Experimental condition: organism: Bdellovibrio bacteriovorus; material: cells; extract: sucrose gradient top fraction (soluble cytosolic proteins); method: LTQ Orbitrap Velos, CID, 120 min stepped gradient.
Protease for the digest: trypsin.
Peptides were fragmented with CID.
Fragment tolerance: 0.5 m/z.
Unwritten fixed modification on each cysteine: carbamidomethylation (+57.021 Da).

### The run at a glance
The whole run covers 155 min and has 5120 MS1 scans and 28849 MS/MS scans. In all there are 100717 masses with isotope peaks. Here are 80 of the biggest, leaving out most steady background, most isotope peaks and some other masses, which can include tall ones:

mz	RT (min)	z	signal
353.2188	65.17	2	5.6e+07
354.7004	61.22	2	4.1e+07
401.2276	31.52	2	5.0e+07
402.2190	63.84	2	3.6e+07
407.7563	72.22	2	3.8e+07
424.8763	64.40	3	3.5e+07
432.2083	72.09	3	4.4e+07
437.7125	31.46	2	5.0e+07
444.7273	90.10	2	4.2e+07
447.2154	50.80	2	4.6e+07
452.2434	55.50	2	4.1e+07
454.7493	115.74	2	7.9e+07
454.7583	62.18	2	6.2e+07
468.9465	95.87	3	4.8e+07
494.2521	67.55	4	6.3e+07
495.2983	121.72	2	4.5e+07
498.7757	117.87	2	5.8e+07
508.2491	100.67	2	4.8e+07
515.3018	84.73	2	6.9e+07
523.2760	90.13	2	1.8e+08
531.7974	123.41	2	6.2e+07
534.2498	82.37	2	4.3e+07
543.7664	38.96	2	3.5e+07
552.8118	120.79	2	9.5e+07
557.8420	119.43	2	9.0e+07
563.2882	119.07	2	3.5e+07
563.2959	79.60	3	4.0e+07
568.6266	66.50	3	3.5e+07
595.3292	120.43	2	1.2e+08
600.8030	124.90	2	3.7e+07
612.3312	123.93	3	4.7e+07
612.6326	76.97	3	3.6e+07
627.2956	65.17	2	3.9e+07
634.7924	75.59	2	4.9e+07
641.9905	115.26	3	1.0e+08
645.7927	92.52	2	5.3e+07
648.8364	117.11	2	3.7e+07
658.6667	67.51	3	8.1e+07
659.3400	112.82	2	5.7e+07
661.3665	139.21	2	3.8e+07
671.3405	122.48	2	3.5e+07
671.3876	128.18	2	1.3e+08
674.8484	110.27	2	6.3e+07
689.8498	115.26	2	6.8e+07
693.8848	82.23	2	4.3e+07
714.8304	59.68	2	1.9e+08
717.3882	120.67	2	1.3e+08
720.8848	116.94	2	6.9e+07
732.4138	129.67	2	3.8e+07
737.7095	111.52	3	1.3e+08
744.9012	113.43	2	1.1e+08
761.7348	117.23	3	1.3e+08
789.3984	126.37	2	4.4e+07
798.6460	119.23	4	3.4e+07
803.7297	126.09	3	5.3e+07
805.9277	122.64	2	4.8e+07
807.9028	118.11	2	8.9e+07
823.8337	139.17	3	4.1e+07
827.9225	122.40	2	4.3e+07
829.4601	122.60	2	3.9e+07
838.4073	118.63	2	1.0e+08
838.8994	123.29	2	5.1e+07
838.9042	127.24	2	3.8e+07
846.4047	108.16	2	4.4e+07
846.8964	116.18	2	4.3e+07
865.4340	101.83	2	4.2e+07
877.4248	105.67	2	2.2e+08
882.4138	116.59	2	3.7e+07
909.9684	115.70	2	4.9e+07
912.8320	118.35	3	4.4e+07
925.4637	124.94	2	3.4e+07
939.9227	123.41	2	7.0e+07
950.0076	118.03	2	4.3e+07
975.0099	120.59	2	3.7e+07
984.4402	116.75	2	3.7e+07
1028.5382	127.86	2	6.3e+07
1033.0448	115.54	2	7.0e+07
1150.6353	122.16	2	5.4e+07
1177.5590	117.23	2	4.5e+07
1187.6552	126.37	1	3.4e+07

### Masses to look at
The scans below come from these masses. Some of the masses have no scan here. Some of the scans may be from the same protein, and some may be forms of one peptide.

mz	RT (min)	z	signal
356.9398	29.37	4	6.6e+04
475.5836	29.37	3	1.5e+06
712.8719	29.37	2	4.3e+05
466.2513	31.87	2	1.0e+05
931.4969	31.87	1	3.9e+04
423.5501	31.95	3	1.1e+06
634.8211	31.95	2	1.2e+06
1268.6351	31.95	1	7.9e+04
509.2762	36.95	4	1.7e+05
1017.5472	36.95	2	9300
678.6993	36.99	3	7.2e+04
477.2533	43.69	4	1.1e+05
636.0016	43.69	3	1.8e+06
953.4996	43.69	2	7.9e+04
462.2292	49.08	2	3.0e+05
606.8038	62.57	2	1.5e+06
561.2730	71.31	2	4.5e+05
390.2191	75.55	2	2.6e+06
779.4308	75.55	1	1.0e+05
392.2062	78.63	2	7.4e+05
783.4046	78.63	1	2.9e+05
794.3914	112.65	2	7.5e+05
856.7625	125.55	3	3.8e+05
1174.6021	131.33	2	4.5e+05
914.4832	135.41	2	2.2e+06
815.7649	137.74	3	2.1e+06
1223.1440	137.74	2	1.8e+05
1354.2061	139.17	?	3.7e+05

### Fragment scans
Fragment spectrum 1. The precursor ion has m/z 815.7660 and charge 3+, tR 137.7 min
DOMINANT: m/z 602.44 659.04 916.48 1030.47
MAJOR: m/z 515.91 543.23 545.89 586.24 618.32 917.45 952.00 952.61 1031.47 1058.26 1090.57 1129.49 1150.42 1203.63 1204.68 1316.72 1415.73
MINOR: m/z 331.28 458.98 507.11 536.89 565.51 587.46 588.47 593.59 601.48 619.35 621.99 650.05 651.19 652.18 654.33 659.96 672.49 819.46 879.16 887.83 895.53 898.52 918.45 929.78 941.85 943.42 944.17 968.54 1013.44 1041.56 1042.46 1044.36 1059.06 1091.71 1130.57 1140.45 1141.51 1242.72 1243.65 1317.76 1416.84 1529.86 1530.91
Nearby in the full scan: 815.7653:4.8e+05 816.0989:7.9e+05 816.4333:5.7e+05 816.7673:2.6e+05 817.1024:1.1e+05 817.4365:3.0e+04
Proposed peptides:
1. DFLNKPFDLIIVNPFEPDPSK, 99%
Peak annotations:
| m/z | ion |
|---|---|
| 331.28 | y3 |
| 543.23 | y5 |
| 819.46 | y7 |
| 916.48 | y8 |
| 458.98 | y8(2+) |
| 1030.47 | y9 |
| 515.91 | y9(2+) |
| 1129.49 | y10 |
| 565.51 | y10(2+) |
| 1242.72 | y11 |
| 621.99 | y11(2+) |
| 618.32 | b5 |
| 1090.57 | b9 |
| 545.89 | b9(2+) |
| 1203.63 | b10 |
| 602.44 | b10(2+) |
| 1316.72 | b11 |
| 659.04 | b11(2+) |
| 1415.73 | b12 |
| 1529.86 | b13 |
| 887.83 | b15(2+) |
| 952.00 | b16(2+) |
| 1058.26 | b18(2+) |
| 1150.42 | b20(2+) |
| 654.33 | y6-H2O |
| 898.52 | y8-H2O |
| 1013.44 | y9-NH3 |
| 593.59 | b10-H2O(2+) |
| 650.05 | b11-H2O(2+) |
| 619.35 | b5 M+1 |
| 917.45 | y8 M+1 |
| 1031.47 | y9 M+1 |
| 1091.71 | b9 M+1 |
| 1130.57 | y10 M+1 |
| 1204.68 | b10 M+1 |
| 1243.65 | y11 M+1 |
| 1317.76 | b11 M+1 |
| 1416.84 | b12 M+1 |
| 1530.91 | b13 M+1 |

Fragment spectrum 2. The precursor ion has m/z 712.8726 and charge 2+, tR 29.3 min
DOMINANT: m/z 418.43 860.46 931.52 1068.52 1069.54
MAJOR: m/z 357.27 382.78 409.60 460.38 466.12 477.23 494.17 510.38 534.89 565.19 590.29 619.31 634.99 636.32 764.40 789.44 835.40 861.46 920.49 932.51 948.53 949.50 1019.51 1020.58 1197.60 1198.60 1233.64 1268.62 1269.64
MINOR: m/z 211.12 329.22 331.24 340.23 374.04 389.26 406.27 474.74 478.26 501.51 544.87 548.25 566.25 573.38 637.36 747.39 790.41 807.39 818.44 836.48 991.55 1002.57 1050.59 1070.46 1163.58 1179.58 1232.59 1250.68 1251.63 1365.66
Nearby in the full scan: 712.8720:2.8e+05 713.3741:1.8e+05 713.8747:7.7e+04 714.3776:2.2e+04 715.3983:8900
Proposed peptides:
1. RAEHAAQALASGSR, 99%
Peak annotations:
| m/z | ion |
|---|---|
| 406.27 | y4 |
| 590.29 | y6 |
| 331.24 | y7(2+) |
| 789.44 | y8 |
| 860.46 | y9 |
| 931.52 | y10 |
| 1068.52 | y11 |
| 534.89 | y11(2+) |
| 1197.60 | y12 |
| 1268.62 | y13 |
| 634.99 | y13(2+) |
| 357.27 | b3 |
| 494.17 | b4 |
| 565.19 | b5 |
| 636.32 | b6 |
| 764.40 | b7 |
| 382.78 | b7(2+) |
| 835.40 | b8 |
| 418.43 | b8(2+) |
| 948.53 | b9 |
| 1019.51 | b10 |
| 510.38 | b10(2+) |
| 1163.58 | b12 |
| 1250.68 | b13 |
| 1050.59 | y11-H2O |
| 1179.58 | y12-H2O |
| 211.12 | b2-NH3 |
| 340.23 | b3-NH3 |
| 548.25 | b5-NH3 |
| 619.31 | b6-NH3 |
| 747.39 | b7-NH3 |
| 818.44 | b8-NH3 |
| 1002.57 | b10-NH3 |
| 1232.59 | b13-H2O |
| 1233.64 | b13-NH3 |
| 329.22 | a3 |
| 807.39 | a8 |
| 920.49 | a9 |
| 991.55 | a10 |
| 477.23 | y5 or b4-NH3 |
| 566.25 | b5 M+1 |
| 637.36 | b6 M+1 |
| 790.41 | y8 M+1 |
| 836.48 | b8 M+1 |
| 861.46 | y9 M+1 |
| 932.51 | y10 M+1 |
| 949.50 | b9 M+1 |
| 1020.58 | b10 M+1 |
| 1069.54 | y11 M+1 |
| 1198.60 | y12 M+1 |
| 1269.64 | y13 M+1 |

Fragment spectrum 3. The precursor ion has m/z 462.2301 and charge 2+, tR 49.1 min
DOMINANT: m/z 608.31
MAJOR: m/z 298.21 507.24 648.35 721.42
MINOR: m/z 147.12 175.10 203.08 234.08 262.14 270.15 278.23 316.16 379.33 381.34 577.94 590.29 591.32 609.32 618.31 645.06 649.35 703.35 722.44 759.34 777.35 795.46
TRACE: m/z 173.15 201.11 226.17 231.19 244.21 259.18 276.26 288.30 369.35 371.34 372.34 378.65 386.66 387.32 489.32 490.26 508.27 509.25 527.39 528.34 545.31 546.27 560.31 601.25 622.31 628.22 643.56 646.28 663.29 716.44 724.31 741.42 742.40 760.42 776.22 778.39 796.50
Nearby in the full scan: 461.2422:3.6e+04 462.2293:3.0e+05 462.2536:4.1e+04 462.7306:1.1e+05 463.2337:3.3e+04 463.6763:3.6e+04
Proposed peptides:
1. DSLTQTMK, 60%
2. DSLTTQMK, 40%
More than one sequence is compatible with the scan.
Peak annotations (top candidate):
| m/z | ion |
|---|---|
| 147.12 | y1 |
| 278.23 | y2 |
| 379.33 | y3 |
| 507.24 | y4 |
| 608.31 | y5 |
| 721.42 | y6 |
| 203.08 | b2 |
| 316.16 | b3 |
| 545.31 | b5 |
| 777.35 | b7 |
| 489.32 | y4-H2O |
| 490.26 | y4-NH3 |
| 590.29 | y5-H2O |
| 703.35 | y6-H2O |
| 298.21 | b3-H2O |
| 628.22 | b6-H2O |
| 759.34 | b7-H2O |
| 175.10 | a2 |
| 508.27 | y4 M+1 |
| 609.32 | y5 M+1 |
| 722.44 | y6 M+1 |
| 778.39 | b7 M+1 |

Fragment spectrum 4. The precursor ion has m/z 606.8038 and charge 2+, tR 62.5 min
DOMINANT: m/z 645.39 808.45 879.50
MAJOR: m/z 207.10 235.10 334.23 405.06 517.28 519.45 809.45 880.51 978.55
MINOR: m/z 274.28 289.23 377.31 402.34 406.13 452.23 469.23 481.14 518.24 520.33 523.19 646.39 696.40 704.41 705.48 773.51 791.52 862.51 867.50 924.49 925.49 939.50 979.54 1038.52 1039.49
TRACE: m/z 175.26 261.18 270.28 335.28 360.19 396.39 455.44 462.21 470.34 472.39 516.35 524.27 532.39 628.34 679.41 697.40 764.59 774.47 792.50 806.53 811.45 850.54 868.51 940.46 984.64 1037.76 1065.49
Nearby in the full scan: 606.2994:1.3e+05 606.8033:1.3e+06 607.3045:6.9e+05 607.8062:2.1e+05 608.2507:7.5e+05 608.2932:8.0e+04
Proposed peptides:
1. AYVAYQDQVR, 99%
Peak annotations:
| m/z | ion |
|---|---|
| 175.26 | y1 |
| 274.28 | y2 |
| 402.34 | y3 |
| 517.28 | y4 |
| 645.39 | y5 |
| 808.45 | y6 |
| 879.50 | y7 |
| 978.55 | y8 |
| 235.10 | b2 |
| 334.23 | b3 |
| 696.40 | b6 |
| 811.45 | b7 |
| 939.50 | b8 |
| 1038.52 | b9 |
| 628.34 | y5-NH3 |
| 862.51 | y7-NH3 |
| 679.41 | b6-NH3 |
| 207.10 | a2 |
| 377.31 | a4 |
| 405.06 | y6(2+) or b4 |
| 518.24 | y4 M+1 |
| 646.39 | y5 M+1 |
| 697.40 | b6 M+1 |
| 809.45 | y6 M+1 |
| 880.51 | y7 M+1 |
| 940.46 | b8 M+1 |
| 979.54 | y8 M+1 |
| 1039.49 | b9 M+1 |

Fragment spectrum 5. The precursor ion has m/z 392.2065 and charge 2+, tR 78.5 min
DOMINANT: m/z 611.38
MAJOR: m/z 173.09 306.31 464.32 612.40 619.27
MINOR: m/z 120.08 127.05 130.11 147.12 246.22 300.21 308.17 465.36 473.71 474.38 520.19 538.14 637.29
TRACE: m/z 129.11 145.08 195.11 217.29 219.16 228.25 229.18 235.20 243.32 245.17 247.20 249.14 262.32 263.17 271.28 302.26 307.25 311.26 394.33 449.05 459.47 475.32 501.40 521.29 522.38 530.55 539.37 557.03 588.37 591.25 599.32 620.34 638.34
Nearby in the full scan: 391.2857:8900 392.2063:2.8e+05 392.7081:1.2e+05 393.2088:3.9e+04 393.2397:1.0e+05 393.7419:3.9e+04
Proposed peptides:
1. GDFAFVK, 95%
Peak annotations:
| m/z | ion |
|---|---|
| 147.12 | y1 |
| 246.22 | y2 |
| 464.32 | y4 |
| 611.38 | y5 |
| 306.31 | y5(2+) |
| 173.09 | b2 |
| 538.14 | b5 |
| 637.29 | b6 |
| 129.11 | y1-H2O |
| 130.11 | y1-NH3 |
| 302.26 | b3-H2O |
| 520.19 | b5-H2O |
| 619.27 | b6-H2O |
| 145.08 | a2 |
| 120.08 | imm(F) |
| 465.36 | y4 M+1 |
| 521.29 | b5-H2O M+1 |
| 612.40 | y5 M+1 |
| 638.34 | b6 M+1 |

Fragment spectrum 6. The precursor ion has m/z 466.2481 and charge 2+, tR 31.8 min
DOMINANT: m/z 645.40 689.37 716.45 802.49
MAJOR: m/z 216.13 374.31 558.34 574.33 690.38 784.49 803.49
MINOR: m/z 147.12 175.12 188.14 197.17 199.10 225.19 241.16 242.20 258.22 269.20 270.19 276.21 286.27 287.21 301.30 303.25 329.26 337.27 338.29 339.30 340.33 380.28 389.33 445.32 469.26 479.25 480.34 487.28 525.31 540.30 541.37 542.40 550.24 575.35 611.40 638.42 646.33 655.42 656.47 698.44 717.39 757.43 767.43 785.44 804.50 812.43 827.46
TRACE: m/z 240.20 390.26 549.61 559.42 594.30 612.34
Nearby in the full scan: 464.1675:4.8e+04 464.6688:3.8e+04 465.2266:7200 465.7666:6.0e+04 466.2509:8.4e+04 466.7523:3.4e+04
Proposed peptides:
1. NTASIAAQR, 90%
Peak annotations:
| m/z | ion |
|---|---|
| 175.12 | y1 |
| 303.25 | y2 |
| 374.31 | y3 |
| 445.32 | y4 |
| 558.34 | y5 |
| 645.40 | y6 |
| 716.45 | y7 |
| 216.13 | b2 |
| 287.21 | b3 |
| 487.28 | b5 |
| 757.43 | b8 |
| 286.27 | y2-NH3 |
| 698.44 | y7-H2O |
| 199.10 | b2-NH3 |
| 269.20 | b3-H2O |
| 469.26 | b5-H2O |
| 540.30 | b6-H2O |
| 611.40 | b7-H2O |
| 188.14 | a2 |
| 559.42 | y5 M+1 |
| 646.33 | y6 M+1 |
| 717.39 | y7 M+1 |

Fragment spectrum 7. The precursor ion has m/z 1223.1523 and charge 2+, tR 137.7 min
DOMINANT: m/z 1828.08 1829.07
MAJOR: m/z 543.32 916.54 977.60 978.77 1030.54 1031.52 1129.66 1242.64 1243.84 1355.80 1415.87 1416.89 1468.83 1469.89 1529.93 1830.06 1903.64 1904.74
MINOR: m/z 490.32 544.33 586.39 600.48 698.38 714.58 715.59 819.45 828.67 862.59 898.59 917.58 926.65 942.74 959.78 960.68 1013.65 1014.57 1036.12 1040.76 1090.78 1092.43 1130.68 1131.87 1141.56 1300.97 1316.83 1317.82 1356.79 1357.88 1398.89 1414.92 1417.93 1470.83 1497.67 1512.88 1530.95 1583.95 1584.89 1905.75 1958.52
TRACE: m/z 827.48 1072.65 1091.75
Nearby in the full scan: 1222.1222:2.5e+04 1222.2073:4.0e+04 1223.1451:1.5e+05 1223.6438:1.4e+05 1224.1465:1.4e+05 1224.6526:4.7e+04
Same neutral mass as scan 1, at another charge and at about the same time. Recurring here: scan 1's b12, b13, y5, y7, y8, y9, y10 and y11.
Proposed peptides:
1. DFLNKPFDLIIVNPFEPDPSK, 90%
Peak annotations:
| m/z | ion |
|---|---|
| 543.32 | y5 |
| 819.45 | y7 |
| 916.54 | y8 |
| 1030.54 | y9 |
| 1129.66 | y10 |
| 1242.64 | y11 |
| 1355.80 | y12 |
| 1468.83 | y13 |
| 1583.95 | y14 |
| 1828.08 | y16 |
| 978.77 | y17(2+) |
| 490.32 | b4 |
| 715.59 | b6 |
| 862.59 | b7 |
| 977.60 | b8 |
| 1090.78 | b9 |
| 1316.83 | b11 |
| 1415.87 | b12 |
| 1529.93 | b13 |
| 898.59 | y8-H2O |
| 1013.65 | y9-NH3 |
| 600.48 | b5-H2O |
| 698.38 | b6-NH3 |
| 1072.65 | b9-H2O |
| 1398.89 | b12-NH3 |
| 1512.88 | b13-NH3 |
| 544.33 | y5 M+1 |
| 917.58 | y8 M+1 |
| 1014.57 | y9-NH3 M+1 |
| 1031.52 | y9 M+1 |
| 1091.75 | b9 M+1 |
| 1130.68 | y10 M+1 |
| 1317.82 | b11 M+1 |
| 1356.79 | y12 M+1 |
| 1416.89 | b12 M+1 |
| 1469.89 | y13 M+1 |
| 1530.95 | b13 M+1 |
| 1584.89 | y14 M+1 |
| 1829.07 | y16 M+1 |

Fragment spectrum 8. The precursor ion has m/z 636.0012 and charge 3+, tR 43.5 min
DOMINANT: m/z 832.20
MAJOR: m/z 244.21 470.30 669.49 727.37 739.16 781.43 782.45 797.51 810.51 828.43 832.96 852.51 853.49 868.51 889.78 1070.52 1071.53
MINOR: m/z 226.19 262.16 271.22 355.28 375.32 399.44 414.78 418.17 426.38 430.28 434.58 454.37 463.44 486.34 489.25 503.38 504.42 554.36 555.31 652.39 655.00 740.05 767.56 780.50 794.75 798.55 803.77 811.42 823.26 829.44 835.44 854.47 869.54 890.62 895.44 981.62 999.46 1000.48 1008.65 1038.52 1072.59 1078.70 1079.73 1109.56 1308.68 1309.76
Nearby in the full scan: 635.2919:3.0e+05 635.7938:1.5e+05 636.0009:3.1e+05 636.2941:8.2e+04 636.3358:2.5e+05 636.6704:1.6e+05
Proposed peptides:
1. KGDEPAETPLAQAKPEPK, 99%
Peak annotations:
| m/z | ion |
|---|---|
| 244.21 | y2 |
| 470.30 | y4 |
| 669.49 | y6 |
| 797.51 | y7 |
| 399.44 | y7(2+) |
| 868.51 | y8 |
| 981.62 | y9 |
| 1078.70 | y10 |
| 739.16 | y14(2+) |
| 889.78 | y17(2+) |
| 430.28 | b4 |
| 727.37 | b7 |
| 828.43 | b8 |
| 414.78 | b8(2+) |
| 463.44 | b9(2+) |
| 1038.52 | b10 |
| 1109.56 | b11 |
| 767.56 | b15(2+) |
| 832.20 | b16(2+) |
| 226.19 | y2-H2O |
| 355.28 | y3-H2O |
| 652.39 | y6-NH3 |
| 780.50 | y7-NH3 |
| 454.37 | b9-H2O(2+) |
| 798.55 | y7 M+1 |
| 829.44 | b8 M+1 |
| 869.54 | y8 M+1 |
| 1079.73 | y10 M+1 |

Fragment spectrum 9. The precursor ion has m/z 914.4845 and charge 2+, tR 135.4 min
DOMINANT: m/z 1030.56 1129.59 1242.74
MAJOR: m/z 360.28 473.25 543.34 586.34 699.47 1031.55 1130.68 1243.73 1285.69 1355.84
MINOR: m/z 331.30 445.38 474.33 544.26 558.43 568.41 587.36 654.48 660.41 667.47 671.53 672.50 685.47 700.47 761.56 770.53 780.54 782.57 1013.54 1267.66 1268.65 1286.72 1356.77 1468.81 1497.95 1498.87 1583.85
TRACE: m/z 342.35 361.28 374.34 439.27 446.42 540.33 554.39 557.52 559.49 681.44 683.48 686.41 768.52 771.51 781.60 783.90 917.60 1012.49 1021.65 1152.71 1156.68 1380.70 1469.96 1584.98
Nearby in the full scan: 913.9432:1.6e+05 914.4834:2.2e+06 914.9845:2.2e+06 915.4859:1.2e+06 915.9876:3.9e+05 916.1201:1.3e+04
Relative to scan 1, the neutral mass is about 617.32 Da lighter. Recurring here: scan 1's y3, y5, y9, y10 and y11. Moved by the same mass: scan 1's b9 to 473.25 (b4 here), b10 to 586.34 (b5 here), b11 to 699.47 (b6 here).
Proposed peptides:
1. PFDLIIVNPFEPDPSK, 98%
Peak annotations:
| m/z | ion |
|---|---|
| 331.30 | y3 |
| 543.34 | y5 |
| 672.50 | y6 |
| 1030.56 | y9 |
| 1129.59 | y10 |
| 1242.74 | y11 |
| 1355.84 | y12 |
| 1468.81 | y13 |
| 1583.85 | y14 |
| 360.28 | b3 |
| 473.25 | b4 |
| 586.34 | b5 |
| 699.47 | b6 |
| 1156.68 | b10 |
| 1285.69 | b11 |
| 1497.95 | b13 |
| 1012.49 | y9-H2O |
| 1013.54 | y9-NH3 |
| 342.35 | b3-H2O |
| 568.41 | b5-H2O |
| 681.44 | b6-H2O |
| 780.54 | b7-H2O |
| 1267.66 | b11-H2O |
| 445.38 | a4 |
| 558.43 | a5 |
| 671.53 | a6 |
| 770.53 | a7 |
| 361.28 | b3 M+1 |
| 474.33 | b4 M+1 |
| 544.26 | y5 M+1 |
| 587.36 | b5 M+1 |
| 700.47 | b6 M+1 |
| 781.60 | b7-H2O M+1 |
| 1031.55 | y9 M+1 |
| 1130.68 | y10 M+1 |
| 1243.73 | y11 M+1 |
| 1286.72 | b11 M+1 |
| 1356.77 | y12 M+1 |
| 1469.96 | y13 M+1 |
| 1498.87 | b13 M+1 |
| 1584.98 | y14 M+1 |

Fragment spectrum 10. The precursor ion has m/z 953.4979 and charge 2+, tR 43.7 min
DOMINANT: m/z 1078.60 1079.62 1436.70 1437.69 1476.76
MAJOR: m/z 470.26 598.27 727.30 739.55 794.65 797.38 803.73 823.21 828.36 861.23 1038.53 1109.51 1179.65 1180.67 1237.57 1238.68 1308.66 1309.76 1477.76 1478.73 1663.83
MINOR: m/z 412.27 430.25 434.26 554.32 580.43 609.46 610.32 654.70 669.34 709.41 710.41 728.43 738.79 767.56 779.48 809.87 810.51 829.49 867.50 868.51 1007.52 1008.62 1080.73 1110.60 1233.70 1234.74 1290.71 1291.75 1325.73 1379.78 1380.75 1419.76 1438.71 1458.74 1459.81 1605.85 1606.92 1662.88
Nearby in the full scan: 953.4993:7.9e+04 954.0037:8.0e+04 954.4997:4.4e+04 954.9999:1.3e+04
The same neutral mass as scan 8, at another charge and at about the same time. Shared peaks include that scan's b11, b15(2+), y4, y6, y7, y8, y10 and y14(2+).
Proposed peptides:
1. KGDEPAETPLAQAKPEPK, 99%
Peak annotations:
| m/z | ion |
|---|---|
| 470.26 | y4 |
| 669.34 | y6 |
| 797.38 | y7 |
| 868.51 | y8 |
| 1078.60 | y10 |
| 1179.65 | y11 |
| 1308.66 | y12 |
| 1379.78 | y13 |
| 1476.76 | y14 |
| 738.79 | y14(2+) |
| 1605.85 | y15 |
| 803.73 | y15(2+) |
| 861.23 | y16(2+) |
| 430.25 | b4 |
| 727.30 | b7 |
| 828.36 | b8 |
| 1038.53 | b10 |
| 1109.51 | b11 |
| 1237.57 | b12 |
| 1436.70 | b14 |
| 767.56 | b15(2+) |
| 1662.88 | b16 |
| 779.48 | y7-H2O |
| 1290.71 | y12-H2O |
| 1458.74 | y14-H2O |
| 1459.81 | y14-NH3 |
| 412.27 | b4-H2O |
| 709.41 | b7-H2O |
| 1419.76 | b14-NH3 |
| 598.27 | b6 or y5 |
| 654.70 | y12(2+) or b13(2+) |
| 728.43 | b7 M+1 |
| 829.49 | b8 M+1 |
| 1079.62 | y10 M+1 |
| 1110.60 | b11 M+1 |
| 1180.67 | y11 M+1 |
| 1238.68 | b12 M+1 |
| 1291.75 | y12-H2O M+1 |
| 1309.76 | y12 M+1 |
| 1380.75 | y13 M+1 |
| 1437.69 | b14 M+1 |
| 1477.76 | y14 M+1 |
| 1606.92 | y15 M+1 |

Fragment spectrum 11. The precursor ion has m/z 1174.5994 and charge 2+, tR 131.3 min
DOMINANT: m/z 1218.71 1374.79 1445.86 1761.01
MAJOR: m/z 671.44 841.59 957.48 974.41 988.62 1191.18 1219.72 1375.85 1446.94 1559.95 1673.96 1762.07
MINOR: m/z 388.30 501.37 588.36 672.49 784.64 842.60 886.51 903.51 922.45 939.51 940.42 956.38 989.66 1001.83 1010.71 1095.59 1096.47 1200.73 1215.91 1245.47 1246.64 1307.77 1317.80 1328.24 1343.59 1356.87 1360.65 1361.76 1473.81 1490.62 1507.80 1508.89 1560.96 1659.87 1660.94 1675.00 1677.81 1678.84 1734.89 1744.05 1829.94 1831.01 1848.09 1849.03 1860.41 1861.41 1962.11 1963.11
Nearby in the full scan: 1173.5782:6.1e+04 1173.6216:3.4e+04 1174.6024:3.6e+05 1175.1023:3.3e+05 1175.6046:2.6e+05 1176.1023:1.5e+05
Proposed peptides:
1. NLTCVSNNAGVDDFGLGLLLQK, 99%
Peak annotations:
| m/z | ion |
|---|---|
| 388.30 | y3 |
| 501.37 | y4 |
| 671.44 | y6 |
| 784.64 | y7 |
| 841.59 | y8 |
| 988.62 | y9 |
| 1218.71 | y11 |
| 1317.80 | y12 |
| 1374.79 | y13 |
| 1445.86 | y14 |
| 1559.95 | y15 |
| 1673.96 | y16 |
| 1761.01 | y17 |
| 1010.71 | y19(2+) |
| 588.36 | b5 |
| 903.51 | b8 |
| 974.41 | b9 |
| 1245.47 | b12 |
| 1360.65 | b13 |
| 1507.80 | b14 |
| 1677.81 | b16 |
| 1734.89 | b17 |
| 1848.09 | b18 |
| 1200.73 | y11-H2O |
| 1356.87 | y13-H2O |
| 1744.05 | y17-NH3 |
| 886.51 | b8-NH3 |
| 956.38 | b9-H2O |
| 957.48 | b9-NH3 |
| 1343.59 | b13-NH3 |
| 1490.62 | b14-NH3 |
| 1659.87 | b16-H2O |
| 1829.94 | b18-H2O |
| 672.49 | y6 M+1 |
| 842.60 | y8 M+1 |
| 989.66 | y9 M+1 |
| 1219.72 | y11 M+1 |
| 1246.64 | b12 M+1 |
| 1361.76 | b13 M+1 |
| 1375.85 | y13 M+1 |
| 1446.94 | y14 M+1 |
| 1508.89 | b14 M+1 |
| 1560.96 | y15 M+1 |
| 1675.00 | y16 M+1 |
| 1678.84 | b16 M+1 |
| 1762.07 | y17 M+1 |
| 1849.03 | b18 M+1 |

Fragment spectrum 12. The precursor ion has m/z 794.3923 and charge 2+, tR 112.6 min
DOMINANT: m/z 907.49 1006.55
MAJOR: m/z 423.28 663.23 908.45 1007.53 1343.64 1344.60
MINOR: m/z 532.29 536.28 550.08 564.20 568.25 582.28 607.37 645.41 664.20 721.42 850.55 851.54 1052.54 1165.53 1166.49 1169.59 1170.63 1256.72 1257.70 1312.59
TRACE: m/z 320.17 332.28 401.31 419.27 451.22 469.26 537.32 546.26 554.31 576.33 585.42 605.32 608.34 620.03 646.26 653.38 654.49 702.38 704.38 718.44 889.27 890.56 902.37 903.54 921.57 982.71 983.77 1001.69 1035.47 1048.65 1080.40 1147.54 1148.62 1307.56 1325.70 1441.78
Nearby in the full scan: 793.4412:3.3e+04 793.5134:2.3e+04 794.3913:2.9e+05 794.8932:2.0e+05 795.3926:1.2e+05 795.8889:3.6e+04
Proposed peptides:
1. MISSYVGENALFEK, 99%
Peak annotations:
| m/z | ion |
|---|---|
| 423.28 | y3 |
| 536.28 | y4 |
| 607.37 | y5 |
| 721.42 | y6 |
| 850.55 | y7 |
| 907.49 | y8 |
| 1006.55 | y9 |
| 1169.59 | y10 |
| 585.42 | y10(2+) |
| 1256.72 | y11 |
| 1343.64 | y12 |
| 332.28 | b3 |
| 419.27 | b4 |
| 582.28 | b5 |
| 1052.54 | b10 |
| 1165.53 | b11 |
| 1312.59 | b12 |
| 1441.78 | b13 |
| 704.38 | y6-NH3 |
| 1325.70 | y12-H2O |
| 401.31 | b4-H2O |
| 564.20 | b5-H2O |
| 1035.47 | b10-NH3 |
| 1147.54 | b11-H2O |
| 1148.62 | b11-NH3 |
| 554.31 | a5 |
| 653.38 | a6 |
| 663.23 | b6-H2O or y12-H2O(2+) |
| 537.32 | y4 M+1 |
| 608.34 | y5 M+1 |
| 851.54 | y7 M+1 |
| 908.45 | y8 M+1 |
| 1007.53 | y9 M+1 |
| 1166.49 | b11 M+1 |
| 1170.63 | y10 M+1 |
| 1257.70 | y11 M+1 |
| 1344.60 | y12 M+1 |

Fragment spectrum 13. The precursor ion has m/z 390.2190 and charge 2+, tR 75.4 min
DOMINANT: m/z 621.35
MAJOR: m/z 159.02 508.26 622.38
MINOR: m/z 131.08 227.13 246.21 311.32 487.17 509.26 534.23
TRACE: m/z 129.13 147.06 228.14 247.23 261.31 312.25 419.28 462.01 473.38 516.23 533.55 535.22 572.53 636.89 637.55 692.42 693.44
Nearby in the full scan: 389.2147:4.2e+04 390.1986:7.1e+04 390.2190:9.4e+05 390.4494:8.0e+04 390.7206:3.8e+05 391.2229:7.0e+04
Proposed peptides:
1. SALFDVK, 99%
Peak annotations:
| m/z | ion |
|---|---|
| 147.06 | y1 |
| 246.21 | y2 |
| 508.26 | y4 |
| 621.35 | y5 |
| 311.32 | y5(2+) |
| 692.42 | y6 |
| 159.02 | b2 |
| 419.28 | b4 |
| 534.23 | b5 |
| 131.08 | a2 |
| 509.26 | y4 M+1 |
| 535.22 | b5 M+1 |
| 622.38 | y5 M+1 |
| 693.44 | y6 M+1 |

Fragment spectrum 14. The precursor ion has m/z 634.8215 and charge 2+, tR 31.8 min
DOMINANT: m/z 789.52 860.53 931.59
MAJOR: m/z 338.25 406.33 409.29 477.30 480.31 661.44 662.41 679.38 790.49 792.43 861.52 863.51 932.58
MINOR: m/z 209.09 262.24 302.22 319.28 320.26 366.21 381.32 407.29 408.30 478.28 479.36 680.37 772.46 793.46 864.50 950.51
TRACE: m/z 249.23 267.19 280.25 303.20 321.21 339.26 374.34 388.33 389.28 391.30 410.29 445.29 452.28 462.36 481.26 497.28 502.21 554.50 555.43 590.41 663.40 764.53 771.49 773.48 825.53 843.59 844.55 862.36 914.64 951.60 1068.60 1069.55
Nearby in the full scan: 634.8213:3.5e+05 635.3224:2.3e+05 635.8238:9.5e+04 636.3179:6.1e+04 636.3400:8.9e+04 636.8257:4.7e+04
Compared with scan 2, this peptide measures about 156.10 Da lighter. Recurring here: that scan's y4, y8, y9, y10 and y11. Shifted by that mass: scan 2's b4 to 338.25 (b3 here), b5 to 409.29 (b4 here), b6 to 480.31 (b5 here), b8 to 679.38 (b7 here), b9 to 792.43 (b8 here).
Proposed peptides:
1. AEHAAQALASGSR, 99%
Peak annotations:
| m/z | ion |
|---|---|
| 262.24 | y2 |
| 319.28 | y3 |
| 406.33 | y4 |
| 477.30 | y5 |
| 661.44 | y7 |
| 789.52 | y8 |
| 860.53 | y9 |
| 931.59 | y10 |
| 1068.60 | y11 |
| 338.25 | b3 |
| 409.29 | b4 |
| 480.31 | b5 |
| 679.38 | b7 |
| 792.43 | b8 |
| 863.51 | b9 |
| 950.51 | b10 |
| 302.22 | y3-NH3 |
| 389.28 | y4-NH3 |
| 771.49 | y8-H2O |
| 772.46 | y8-NH3 |
| 843.59 | y9-NH3 |
| 914.64 | y10-NH3 |
| 320.26 | b3-H2O |
| 391.30 | b4-H2O |
| 381.32 | a4 |
| 452.28 | a5 |
| 407.29 | y4 M+1 |
| 410.29 | b4 M+1 |
| 478.28 | y5 M+1 |
| 481.26 | b5 M+1 |
| 680.37 | b7 M+1 |
| 773.48 | y8-NH3 M+1 |
| 790.49 | y8 M+1 |
| 793.46 | b8 M+1 |
| 844.55 | y9-NH3 M+1 |
| 861.52 | y9 M+1 |
| 864.50 | b9 M+1 |
| 951.60 | b10 M+1 |
| 1069.55 | y11 M+1 |

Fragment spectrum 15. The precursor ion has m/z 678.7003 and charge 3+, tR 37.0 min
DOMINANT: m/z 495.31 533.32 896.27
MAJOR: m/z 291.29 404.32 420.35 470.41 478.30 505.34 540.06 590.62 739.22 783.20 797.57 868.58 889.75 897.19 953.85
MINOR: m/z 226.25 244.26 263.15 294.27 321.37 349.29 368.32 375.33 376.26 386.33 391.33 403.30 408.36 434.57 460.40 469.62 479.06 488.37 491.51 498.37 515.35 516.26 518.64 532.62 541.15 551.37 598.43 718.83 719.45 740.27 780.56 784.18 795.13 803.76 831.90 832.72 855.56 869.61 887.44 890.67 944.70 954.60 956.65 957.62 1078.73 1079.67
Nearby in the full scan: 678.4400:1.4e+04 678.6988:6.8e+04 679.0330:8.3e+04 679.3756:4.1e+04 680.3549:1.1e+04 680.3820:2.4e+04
Compared with scan 8, the neutral mass is about 128.10 Da heavier. Recurring here: that scan's y2, y4, y7, y8, y10, y14(2+) and y17(2+). Shifted by that mass, divided by the ion's charge: that scan's b7 to 855.56 (b8 here), b8 to 956.65 (b9 here), b16(2+) to 896.27 (b17(2+) here).
Proposed peptides:
1. KKGDEPAETPLAQAKPEPK, 99%
Peak annotations:
| m/z | ion |
|---|---|
| 244.26 | y2 |
| 470.41 | y4 |
| 598.43 | y5 |
| 797.57 | y7 |
| 868.58 | y8 |
| 491.51 | y9(2+) |
| 1078.73 | y10 |
| 540.06 | y10(2+) |
| 590.62 | y11(2+) |
| 739.22 | y14(2+) |
| 803.76 | y15(2+) |
| 889.75 | y17(2+) |
| 953.85 | y18(2+) |
| 855.56 | b8 |
| 956.65 | b9 |
| 718.83 | b14(2+) |
| 783.20 | b15(2+) |
| 896.27 | b17(2+) |
| 226.25 | y2-H2O |
| 780.56 | y7-NH3 |
| 957.62 | b9 M+1 |
| 1079.67 | y10 M+1 |

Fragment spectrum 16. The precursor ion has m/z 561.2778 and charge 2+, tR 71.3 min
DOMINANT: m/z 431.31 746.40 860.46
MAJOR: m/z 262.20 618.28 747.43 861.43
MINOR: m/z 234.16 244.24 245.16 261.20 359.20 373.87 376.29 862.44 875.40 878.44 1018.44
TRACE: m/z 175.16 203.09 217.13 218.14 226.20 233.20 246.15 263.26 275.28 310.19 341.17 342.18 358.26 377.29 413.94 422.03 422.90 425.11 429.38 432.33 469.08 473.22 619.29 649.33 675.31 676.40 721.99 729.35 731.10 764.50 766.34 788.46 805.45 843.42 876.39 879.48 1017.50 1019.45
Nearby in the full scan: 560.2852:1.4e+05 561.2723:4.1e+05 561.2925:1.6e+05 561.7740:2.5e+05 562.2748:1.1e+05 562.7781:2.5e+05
Proposed peptides:
1. NFNPMAATAGK, 99%
Peak annotations:
| m/z | ion |
|---|---|
| 275.28 | y3 |
| 649.33 | y7 |
| 746.40 | y8 |
| 373.87 | y8(2+) |
| 860.46 | y9 |
| 262.20 | b2 |
| 843.42 | y9-NH3 |
| 244.24 | b2-H2O |
| 245.16 | b2-NH3 |
| 359.20 | b3-NH3 |
| 234.16 | a2 |
| 376.29 | y4 or b3 |
| 747.43 | y8 M+1 |

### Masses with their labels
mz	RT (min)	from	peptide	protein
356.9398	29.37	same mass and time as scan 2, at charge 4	RAEHAAQALASGSR	fliC1
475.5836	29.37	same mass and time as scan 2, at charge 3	RAEHAAQALASGSR	fliC1
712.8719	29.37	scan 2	RAEHAAQALASGSR	fliC1
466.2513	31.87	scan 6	NTASIAAQR	fliC1
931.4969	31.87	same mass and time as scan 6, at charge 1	NTASIAAQR	fliC1
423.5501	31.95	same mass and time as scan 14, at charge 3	AEHAAQALASGSR	fliC1
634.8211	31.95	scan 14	AEHAAQALASGSR	fliC1
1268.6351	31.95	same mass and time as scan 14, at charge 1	AEHAAQALASGSR	fliC1
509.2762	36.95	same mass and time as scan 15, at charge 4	KKGDEPAETPLAQAKPEPK	PilZ domain-containing protein (Q6MQT2)
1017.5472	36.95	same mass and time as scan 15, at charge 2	KKGDEPAETPLAQAKPEPK	PilZ domain-containing protein (Q6MQT2)
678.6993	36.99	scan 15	KKGDEPAETPLAQAKPEPK	PilZ domain-containing protein (Q6MQT2)
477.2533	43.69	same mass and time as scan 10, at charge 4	KGDEPAETPLAQAKPEPK	PilZ domain-containing protein (Q6MQT2)
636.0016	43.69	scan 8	KGDEPAETPLAQAKPEPK	PilZ domain-containing protein (Q6MQT2)
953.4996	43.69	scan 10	KGDEPAETPLAQAKPEPK	PilZ domain-containing protein (Q6MQT2)
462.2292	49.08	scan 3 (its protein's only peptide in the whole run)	DSLTQTMK (uncertain)	DUF883 domain-containing protein (Q6MP78), if the peptide is right (rests on one peptide)
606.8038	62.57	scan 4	AYVAYQDQVR	PilZ domain-containing protein (Q6MQT2)
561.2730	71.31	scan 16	NFNPMAATAGK	3-oxoacid CoA-transferase subunit A (Q6MLB8)
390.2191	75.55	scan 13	SALFDVK	3-oxoacid CoA-transferase subunit A (Q6MLB8)
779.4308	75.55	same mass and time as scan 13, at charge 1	SALFDVK	3-oxoacid CoA-transferase subunit A (Q6MLB8)
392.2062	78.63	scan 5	GDFAFVK	3-oxoacid CoA-transferase subunit A (Q6MLB8)
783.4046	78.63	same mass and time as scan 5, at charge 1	GDFAFVK	3-oxoacid CoA-transferase subunit A (Q6MLB8)
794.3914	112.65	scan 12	MISSYVGENALFEK	3-oxoacid CoA-transferase subunit A (Q6MLB8)
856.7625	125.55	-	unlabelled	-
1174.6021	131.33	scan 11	NLTCVSNNAGVDDFGLGLLLQK	3-oxoacid CoA-transferase subunit A (Q6MLB8)
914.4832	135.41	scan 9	PFDLIIVNPFEPDPSK	PilZ domain-containing protein (Q6MQT2)
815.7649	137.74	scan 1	DFLNKPFDLIIVNPFEPDPSK	PilZ domain-containing protein (Q6MQT2)
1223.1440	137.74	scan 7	DFLNKPFDLIIVNPFEPDPSK	PilZ domain-containing protein (Q6MQT2)
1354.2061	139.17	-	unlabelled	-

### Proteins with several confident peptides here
- Scans 1, 4, 7, 8, 9, 10 and 15: 5 peptides of PilZ domain-containing protein (Bd0378, Q6MQT2). These scans cover residues 154-172, 218-238 and 276-285 of its 289 residues.
- Scans 2, 6 and 14: 3 peptides of Flagellin (fliC1, Q5W1M9). These scans cover residues 8-16 and 24-37 of its 274 residues.
- Scans 5, 11, 12, 13 and 16: 5 peptides of 3-oxoacid CoA-transferase subunit A (Bd2096, Q6MLB8). These scans cover residues 11-17, 47-68, 74-87, 150-156 and 174-184 of its 232 residues.